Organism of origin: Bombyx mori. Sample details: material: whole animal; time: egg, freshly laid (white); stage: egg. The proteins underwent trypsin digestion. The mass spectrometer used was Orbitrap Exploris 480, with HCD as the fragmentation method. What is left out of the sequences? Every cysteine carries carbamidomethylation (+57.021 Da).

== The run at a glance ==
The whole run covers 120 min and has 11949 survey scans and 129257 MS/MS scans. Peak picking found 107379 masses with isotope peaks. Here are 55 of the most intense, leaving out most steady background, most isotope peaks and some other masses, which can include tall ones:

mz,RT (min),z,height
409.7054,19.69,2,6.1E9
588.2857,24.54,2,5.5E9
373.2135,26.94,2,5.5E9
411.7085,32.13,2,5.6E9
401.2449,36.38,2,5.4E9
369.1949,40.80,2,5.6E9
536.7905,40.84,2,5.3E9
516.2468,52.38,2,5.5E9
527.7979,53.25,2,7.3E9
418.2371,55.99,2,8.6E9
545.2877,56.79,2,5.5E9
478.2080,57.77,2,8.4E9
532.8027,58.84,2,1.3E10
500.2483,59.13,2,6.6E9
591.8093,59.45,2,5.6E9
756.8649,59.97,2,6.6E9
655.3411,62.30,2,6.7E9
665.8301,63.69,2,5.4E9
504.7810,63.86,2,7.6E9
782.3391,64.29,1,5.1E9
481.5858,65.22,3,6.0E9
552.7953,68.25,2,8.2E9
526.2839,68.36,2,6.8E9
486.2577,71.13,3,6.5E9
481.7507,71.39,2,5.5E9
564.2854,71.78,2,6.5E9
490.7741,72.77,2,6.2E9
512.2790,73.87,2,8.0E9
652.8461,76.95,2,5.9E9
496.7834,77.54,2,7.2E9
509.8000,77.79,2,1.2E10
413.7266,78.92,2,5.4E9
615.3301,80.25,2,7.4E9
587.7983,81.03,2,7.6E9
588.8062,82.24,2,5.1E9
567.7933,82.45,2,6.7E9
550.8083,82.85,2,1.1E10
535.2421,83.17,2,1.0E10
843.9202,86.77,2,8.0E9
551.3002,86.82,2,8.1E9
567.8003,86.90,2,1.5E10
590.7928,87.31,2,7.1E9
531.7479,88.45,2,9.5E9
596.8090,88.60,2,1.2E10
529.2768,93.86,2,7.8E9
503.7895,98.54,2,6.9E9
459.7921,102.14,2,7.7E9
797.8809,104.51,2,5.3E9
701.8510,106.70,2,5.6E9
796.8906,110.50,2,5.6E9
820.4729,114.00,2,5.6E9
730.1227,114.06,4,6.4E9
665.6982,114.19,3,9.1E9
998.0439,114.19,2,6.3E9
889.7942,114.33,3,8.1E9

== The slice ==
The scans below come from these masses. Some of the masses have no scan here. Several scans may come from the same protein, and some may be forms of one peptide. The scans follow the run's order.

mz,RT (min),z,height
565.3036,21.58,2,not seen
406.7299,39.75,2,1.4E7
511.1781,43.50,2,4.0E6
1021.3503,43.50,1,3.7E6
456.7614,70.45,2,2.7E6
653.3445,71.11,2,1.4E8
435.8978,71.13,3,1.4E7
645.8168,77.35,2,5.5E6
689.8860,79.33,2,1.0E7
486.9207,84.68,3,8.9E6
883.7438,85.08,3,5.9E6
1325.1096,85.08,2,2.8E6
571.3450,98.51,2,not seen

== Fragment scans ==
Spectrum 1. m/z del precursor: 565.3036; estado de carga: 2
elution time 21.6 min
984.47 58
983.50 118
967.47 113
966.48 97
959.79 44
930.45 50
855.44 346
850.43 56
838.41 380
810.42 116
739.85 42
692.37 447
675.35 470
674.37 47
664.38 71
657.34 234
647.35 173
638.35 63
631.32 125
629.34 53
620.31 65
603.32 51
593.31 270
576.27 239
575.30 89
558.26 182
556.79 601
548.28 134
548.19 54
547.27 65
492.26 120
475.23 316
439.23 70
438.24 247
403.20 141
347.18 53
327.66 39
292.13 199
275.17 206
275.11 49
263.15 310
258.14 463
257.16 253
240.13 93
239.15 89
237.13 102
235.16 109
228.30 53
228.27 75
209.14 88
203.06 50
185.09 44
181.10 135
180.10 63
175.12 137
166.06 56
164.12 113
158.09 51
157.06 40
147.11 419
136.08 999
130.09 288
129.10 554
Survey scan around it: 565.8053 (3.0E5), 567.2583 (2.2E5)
Candidate sequences: unknown

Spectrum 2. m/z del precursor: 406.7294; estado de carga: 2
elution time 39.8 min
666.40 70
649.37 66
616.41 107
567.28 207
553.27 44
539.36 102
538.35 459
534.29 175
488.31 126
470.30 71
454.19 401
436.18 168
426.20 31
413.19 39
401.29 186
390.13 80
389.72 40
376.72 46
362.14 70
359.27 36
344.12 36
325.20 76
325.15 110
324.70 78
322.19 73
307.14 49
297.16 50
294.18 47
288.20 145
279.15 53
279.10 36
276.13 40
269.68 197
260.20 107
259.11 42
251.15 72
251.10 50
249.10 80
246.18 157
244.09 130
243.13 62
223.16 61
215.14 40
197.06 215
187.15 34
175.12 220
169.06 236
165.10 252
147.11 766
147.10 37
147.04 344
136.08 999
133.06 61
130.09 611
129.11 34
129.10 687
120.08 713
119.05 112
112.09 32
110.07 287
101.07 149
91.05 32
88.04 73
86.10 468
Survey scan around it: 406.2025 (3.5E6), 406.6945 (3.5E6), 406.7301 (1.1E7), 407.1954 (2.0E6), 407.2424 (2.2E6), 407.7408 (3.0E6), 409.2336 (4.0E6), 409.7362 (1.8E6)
Candidate sequences: unassigned

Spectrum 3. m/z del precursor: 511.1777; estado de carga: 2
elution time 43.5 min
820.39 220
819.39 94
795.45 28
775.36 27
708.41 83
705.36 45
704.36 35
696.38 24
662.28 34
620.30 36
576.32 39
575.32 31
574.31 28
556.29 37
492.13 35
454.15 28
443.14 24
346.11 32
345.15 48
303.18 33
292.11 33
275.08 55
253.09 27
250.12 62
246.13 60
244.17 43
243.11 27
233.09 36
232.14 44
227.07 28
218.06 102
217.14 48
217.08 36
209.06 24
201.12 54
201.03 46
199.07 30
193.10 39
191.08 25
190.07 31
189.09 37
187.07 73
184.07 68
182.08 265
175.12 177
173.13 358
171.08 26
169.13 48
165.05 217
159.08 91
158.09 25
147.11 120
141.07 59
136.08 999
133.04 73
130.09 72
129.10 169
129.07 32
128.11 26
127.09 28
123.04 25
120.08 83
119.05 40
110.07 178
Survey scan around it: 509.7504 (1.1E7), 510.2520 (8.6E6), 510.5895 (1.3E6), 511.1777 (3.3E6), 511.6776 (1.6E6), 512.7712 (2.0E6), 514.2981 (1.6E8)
Candidate sequences:
* GCGCGANYY [98%]
From: Chorion class B protein ERB4 (ErB.4, Q17217)
Matched peaks: 133.04 (imm. C(cam)), 136.08 (imm. Y), 182.08 (y1+), 190.07 (a2+), 218.06 (b2+), 243.11 (internal GAN), 275.08 (b3+), 345.15 (y2+), 492.13 (b5+)

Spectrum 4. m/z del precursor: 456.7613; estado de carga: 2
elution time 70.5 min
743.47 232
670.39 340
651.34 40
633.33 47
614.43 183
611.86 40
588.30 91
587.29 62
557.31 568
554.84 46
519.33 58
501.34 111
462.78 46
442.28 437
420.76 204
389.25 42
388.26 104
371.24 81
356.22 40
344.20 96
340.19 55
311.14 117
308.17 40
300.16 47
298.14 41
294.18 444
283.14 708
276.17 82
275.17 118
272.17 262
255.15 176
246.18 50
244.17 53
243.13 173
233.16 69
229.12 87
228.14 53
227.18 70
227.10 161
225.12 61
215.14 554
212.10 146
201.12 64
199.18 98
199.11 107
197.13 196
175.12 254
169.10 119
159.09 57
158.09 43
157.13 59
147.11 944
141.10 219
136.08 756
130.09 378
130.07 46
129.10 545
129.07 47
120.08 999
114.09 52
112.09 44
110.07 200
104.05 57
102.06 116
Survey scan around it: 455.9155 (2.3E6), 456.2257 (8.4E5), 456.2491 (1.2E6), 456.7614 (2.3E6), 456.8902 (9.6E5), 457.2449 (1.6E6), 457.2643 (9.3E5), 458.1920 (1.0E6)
Candidate sequences:
* ELLDAVPR [95%]
From: Uncharacterized protein (A0A8R2QWQ3)
Matched peaks: 102.06 (a1+), 112.09 (imm. R-NH3), 158.09 (y1-NH3+), 175.12 (y1+), 215.14 (a2+), 225.12 (b2-H2O+), 243.13 (b2+), 255.15 (y2-NH3+), 272.17 (y2+), 300.16 (internal LDA), 356.22 (b3+), 371.24 (y3+), 442.28 (y4+), 557.31 (y5+), 670.39 (y6+)

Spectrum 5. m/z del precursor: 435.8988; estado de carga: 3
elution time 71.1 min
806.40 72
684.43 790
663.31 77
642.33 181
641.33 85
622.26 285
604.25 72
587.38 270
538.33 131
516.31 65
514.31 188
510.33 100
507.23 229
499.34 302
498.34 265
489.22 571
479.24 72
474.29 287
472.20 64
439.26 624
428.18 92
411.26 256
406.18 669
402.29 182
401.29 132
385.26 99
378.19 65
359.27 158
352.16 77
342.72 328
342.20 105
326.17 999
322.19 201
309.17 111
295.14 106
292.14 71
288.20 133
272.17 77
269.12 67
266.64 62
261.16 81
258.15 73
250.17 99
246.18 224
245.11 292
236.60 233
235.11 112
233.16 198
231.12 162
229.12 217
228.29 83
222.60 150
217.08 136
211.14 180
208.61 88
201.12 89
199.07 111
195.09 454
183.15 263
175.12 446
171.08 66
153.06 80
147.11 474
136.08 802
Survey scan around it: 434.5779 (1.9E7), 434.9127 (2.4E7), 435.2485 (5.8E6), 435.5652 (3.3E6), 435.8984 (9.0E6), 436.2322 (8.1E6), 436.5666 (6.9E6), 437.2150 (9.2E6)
Candidate sequences:
* HGPNTDPLDLVK [99%]
From: Glutathione peroxidase (gpx, Q4H1F9)
Matched peaks: 147.11 (y1+), 195.09 (b2+), 245.11 (b5-H2O++), 246.18 (y2+), 269.12 (internal GPN), 292.14 (b3+), 326.17 (internal DPL), 342.20 (internal LDL), 342.72 (y6++), 359.27 (y3+), 378.19 (a4+), 406.18 (b4+), 428.18 (internal PNTD), 439.26 (internal PLDL), 474.29 (y4+), 479.24 (a5+), 489.22 (b5-H2O+), 507.23 (b5+), 538.33 (internal PLDLV), 587.38 (y5+), 604.25 (b6-H2O+), 622.26 (b6+), 684.43 (y6+)

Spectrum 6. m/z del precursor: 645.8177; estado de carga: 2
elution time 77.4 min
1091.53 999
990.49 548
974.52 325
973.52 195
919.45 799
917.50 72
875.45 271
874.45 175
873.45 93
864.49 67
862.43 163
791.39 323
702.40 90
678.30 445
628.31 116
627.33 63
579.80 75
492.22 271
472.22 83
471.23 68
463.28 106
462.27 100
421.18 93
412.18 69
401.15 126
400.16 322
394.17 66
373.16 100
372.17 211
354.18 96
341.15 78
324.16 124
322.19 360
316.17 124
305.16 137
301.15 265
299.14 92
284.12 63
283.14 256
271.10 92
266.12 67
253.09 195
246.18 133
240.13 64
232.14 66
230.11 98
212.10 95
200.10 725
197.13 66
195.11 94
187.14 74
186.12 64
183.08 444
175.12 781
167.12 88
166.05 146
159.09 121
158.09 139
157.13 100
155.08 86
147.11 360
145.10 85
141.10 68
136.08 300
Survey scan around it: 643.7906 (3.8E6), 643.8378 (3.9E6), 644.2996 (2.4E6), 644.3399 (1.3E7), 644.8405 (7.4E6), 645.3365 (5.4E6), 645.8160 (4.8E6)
Candidate sequences:
* AQTAGALWAMDR [99%]
From: cAMP-dependent protein kinase type II regulatory subunit (100126870, A8WFD8)
Matched peaks: 158.09 (y1-NH3+), 159.09 (imm. W), 175.12 (y1+), 183.08 (b2-NH3+), 200.10 (b2+), 212.10 (internal QT-H2O), 230.11 (internal QT), 283.14 (b3-H2O+), 284.12 (b3-NH3+), 301.15 (b3+), 354.18 (b4-H2O+), 412.18 (b5-NH3+), 492.22 (y4+), 678.30 (y5+), 791.39 (y6+), 862.43 (y7+), 919.45 (y8+), 990.49 (y9+), 1091.53 (y10+)

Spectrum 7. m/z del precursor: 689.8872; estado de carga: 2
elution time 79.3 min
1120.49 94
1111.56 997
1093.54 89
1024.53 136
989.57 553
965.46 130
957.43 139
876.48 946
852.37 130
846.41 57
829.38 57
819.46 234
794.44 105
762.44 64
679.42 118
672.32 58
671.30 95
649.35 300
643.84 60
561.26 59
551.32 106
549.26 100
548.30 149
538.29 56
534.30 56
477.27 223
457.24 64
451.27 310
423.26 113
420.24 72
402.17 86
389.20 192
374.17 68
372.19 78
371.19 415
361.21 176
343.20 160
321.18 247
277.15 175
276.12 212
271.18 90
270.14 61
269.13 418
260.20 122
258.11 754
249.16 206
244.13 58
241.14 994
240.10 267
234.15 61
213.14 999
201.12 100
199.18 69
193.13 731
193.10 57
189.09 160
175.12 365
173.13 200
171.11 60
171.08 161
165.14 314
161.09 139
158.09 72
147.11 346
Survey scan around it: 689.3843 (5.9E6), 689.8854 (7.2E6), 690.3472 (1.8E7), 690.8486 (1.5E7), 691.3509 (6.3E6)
Candidate sequences: no peptide assigned

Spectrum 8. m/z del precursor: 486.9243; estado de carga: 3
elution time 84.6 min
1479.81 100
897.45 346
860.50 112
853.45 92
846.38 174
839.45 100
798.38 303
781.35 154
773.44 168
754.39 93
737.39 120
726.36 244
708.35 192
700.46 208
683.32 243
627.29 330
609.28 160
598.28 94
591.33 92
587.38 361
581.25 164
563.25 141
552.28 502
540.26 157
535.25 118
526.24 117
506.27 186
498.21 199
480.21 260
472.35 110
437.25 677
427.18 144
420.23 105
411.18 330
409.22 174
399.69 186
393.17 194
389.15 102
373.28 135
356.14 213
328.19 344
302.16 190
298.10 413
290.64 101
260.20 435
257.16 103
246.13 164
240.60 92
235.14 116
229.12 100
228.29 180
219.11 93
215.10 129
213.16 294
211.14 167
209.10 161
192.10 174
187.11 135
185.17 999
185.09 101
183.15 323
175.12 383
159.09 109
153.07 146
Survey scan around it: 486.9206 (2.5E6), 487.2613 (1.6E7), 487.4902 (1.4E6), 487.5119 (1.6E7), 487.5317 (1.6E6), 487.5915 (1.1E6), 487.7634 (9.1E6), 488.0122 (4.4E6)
Candidate sequences:
* HCISTCLDVILK [90%]
From: Follicle cell protein 3C-1 (A0A8R1WIT2)
Matched peaks: 240.60 (b4-H2O++), 260.20 (y2+), 298.10 (b2+), 328.19 (internal LDV), 373.28 (y3+), 389.15 (internal CLD), 393.17 (b3-H2O+), 411.18 (b3+), 472.35 (y4+), 480.21 (b4-H2O+), 498.21 (b4+), 581.25 (b5-H2O+), 587.38 (y5+), 700.46 (y6+), 860.50 (y7+)

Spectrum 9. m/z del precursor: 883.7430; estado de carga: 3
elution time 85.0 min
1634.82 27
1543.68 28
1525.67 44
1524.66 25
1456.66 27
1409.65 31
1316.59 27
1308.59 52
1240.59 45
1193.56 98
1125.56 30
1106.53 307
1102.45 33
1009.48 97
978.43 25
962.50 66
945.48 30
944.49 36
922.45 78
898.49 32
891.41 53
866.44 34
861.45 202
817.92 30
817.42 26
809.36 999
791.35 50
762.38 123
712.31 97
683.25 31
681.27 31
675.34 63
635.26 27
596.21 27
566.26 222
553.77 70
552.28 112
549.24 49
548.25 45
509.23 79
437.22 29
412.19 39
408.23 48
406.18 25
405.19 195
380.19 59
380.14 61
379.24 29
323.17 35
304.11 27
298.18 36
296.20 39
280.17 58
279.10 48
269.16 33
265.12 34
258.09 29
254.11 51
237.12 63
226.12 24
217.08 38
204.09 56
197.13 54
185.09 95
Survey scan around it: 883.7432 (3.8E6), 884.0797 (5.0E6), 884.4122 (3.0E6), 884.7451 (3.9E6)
Candidate sequences:
* GPPQGEPVVTYDTDSPSLPCGSGGFK [99%]
From: Follicle cell protein 3C-1 (A0A8R1WIT2)
Matched peaks: 185.09 (internal SP), 197.13 (internal PV), 217.08 (internal DT), 226.12 (internal PQ), 237.12 (internal TY-CO), 258.09 (internal PC), 265.12 (internal TY), 279.10 (internal YD), 280.17 (internal PSL-H2O), 296.20 (internal PVV), 298.18 (internal PSL), 304.11 (internal TDS), 323.17 (internal PPQ), 380.14 (internal TYD), 380.19 (b4+), 405.19 (y8++), 408.23 (y4+), 412.19 (internal PQGE), 437.22 (b5+), 509.23 (internal PPQGE), 548.25 (b6-H2O+), 549.24 (b6-NH3+), 552.28 (y6+), 553.77 (y11++), 566.26 (b6+), 675.34 (internal PVVTYD), 712.31 (y7+), 762.38 (b8+), 791.35 (y8-H2O+), 809.36 (y8+), 861.45 (b9+), 922.45 (y9+), 944.49 (b10-H2O+), 962.50 (b10+), 1009.48 (y10+), 1106.53 (y11+), 1125.56 (b11+), 1193.56 (y12+), 1240.59 (b12+), 1308.59 (y13+), 1409.65 (y14+), 1456.66 (b14+), 1524.66 (y15+), 1525.67 (y15+ isotope)

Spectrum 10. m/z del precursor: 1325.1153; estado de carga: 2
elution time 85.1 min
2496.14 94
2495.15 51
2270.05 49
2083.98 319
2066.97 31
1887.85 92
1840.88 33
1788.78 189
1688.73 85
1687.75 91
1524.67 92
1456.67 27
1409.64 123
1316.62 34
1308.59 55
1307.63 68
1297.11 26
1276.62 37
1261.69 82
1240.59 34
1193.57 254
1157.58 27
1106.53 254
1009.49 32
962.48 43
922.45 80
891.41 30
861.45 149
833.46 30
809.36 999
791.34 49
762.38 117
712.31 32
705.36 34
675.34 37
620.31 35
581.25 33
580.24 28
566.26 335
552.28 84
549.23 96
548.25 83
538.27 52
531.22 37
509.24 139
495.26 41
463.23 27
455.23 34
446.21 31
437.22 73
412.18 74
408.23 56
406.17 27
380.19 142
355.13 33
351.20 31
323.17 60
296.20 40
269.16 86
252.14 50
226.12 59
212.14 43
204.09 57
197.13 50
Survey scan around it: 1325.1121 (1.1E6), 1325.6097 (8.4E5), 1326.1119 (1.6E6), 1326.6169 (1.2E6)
The same neutral mass as scan 9, at another charge and at about the same time. Recurring here: scan 9's y8+, y9+, y10+, y11+, y12+, y13+, y14+ and y15+.
Candidate sequences:
* GPPQGEPVVTYDTDSPSLPCGSGGFK [99%]
From: Follicle cell protein 3C-1 (A0A8R1WIT2)
Matched peaks: 197.13 (internal PV), 226.12 (internal PQ), 252.14 (b3+), 296.20 (internal PVV), 323.17 (internal PPQ), 351.20 (y3+), 380.19 (b4+), 408.23 (y4+), 412.18 (internal PQGE), 437.22 (b5+), 495.26 (y5+), 509.24 (internal PPQGE), 538.27 (a6+), 548.25 (b6-H2O+), 549.23 (b6-NH3+), 552.28 (y6+), 566.26 (b6+), 675.34 (internal PVVTYD), 712.31 (y7+), 762.38 (b8+), 791.34 (y8-H2O+), 809.36 (y8+), 833.46 (a9+), 861.45 (b9+), 922.45 (y9+), 962.48 (b10+), 1009.49 (y10+), 1106.53 (y11+), 1193.57 (y12+), 1240.59 (b12+), 1308.59 (y13+), 1316.62 (precursor-NH3++), 1409.64 (y14+), 1456.67 (b14+), 1524.67 (y15+), 1687.75 (y16+), 1788.78 (y17+), 1840.88 (b18+), 1887.85 (y18+), 2066.97 (y20-NH3+), 2083.98 (y20+), 2270.05 (y22+), 2495.15 (y24+), 2496.14 (y24+ isotope)

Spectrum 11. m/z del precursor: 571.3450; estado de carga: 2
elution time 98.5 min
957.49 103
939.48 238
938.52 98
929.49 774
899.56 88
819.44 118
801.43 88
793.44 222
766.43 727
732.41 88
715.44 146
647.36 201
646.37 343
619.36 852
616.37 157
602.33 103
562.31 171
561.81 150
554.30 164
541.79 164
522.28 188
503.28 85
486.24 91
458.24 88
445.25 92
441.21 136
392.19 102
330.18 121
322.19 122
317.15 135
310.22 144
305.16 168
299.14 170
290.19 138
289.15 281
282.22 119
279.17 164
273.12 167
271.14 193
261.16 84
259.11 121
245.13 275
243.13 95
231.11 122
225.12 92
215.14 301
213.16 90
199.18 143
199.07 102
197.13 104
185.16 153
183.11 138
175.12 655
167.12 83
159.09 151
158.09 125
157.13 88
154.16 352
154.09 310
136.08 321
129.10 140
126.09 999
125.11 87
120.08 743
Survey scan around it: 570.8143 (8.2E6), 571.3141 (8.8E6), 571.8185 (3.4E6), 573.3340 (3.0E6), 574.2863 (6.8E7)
Candidate sequences:
* ELALVIENLK [90%]
From: Uncharacterized protein (A0A8R2QWQ3)
Matched peaks: 129.10 (y1-H2O+), 215.14 (a2+), 225.12 (b2-H2O+), 243.13 (b2+), 503.28 (y4+), 616.37 (y5+), 715.44 (y6+), 899.56 (y8+)

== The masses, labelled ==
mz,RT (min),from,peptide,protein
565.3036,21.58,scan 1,unknown,-
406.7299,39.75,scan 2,unknown,-
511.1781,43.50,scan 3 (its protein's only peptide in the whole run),GCGCGANYY,ErB.4 (rests on one peptide)
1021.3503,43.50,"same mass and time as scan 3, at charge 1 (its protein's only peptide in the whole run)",GCGCGANYY,ErB.4 (rests on one peptide)
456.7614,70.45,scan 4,ELLDAVPR,Uncharacterized protein (A0A8R2QWQ3)
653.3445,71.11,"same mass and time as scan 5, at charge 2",HGPNTDPLDLVK,gpx
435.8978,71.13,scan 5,HGPNTDPLDLVK,gpx
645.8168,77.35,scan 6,AQTAGALWAMDR,cAMP-dependent protein kinase type II regulatory subunit (A8WFD8)
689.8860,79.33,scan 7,unknown,-
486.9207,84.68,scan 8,HCISTCLDVILK,Follicle cell protein 3C-1 (A0A8R1WIT2)
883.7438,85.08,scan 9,GPPQGEPVVTYDTDSPSLPCGSGGFK,Follicle cell protein 3C-1 (A0A8R1WIT2)
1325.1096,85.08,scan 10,GPPQGEPVVTYDTDSPSLPCGSGGFK,Follicle cell protein 3C-1 (A0A8R1WIT2)
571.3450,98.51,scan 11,ELALVIENLK,Uncharacterized protein (A0A8R2QWQ3)

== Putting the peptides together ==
- Scans 4 and 11: 2 peptides of Uncharacterized protein (A0A8R2QWQ3). These scans cover residues 716-725 and 2697-2704 of its 2890 residues.
- Scans 8, 9 and 10: 2 peptides of Follicle cell protein 3C-1 (A0A8R1WIT2). These scans cover residues 71-108 of its 162 residues.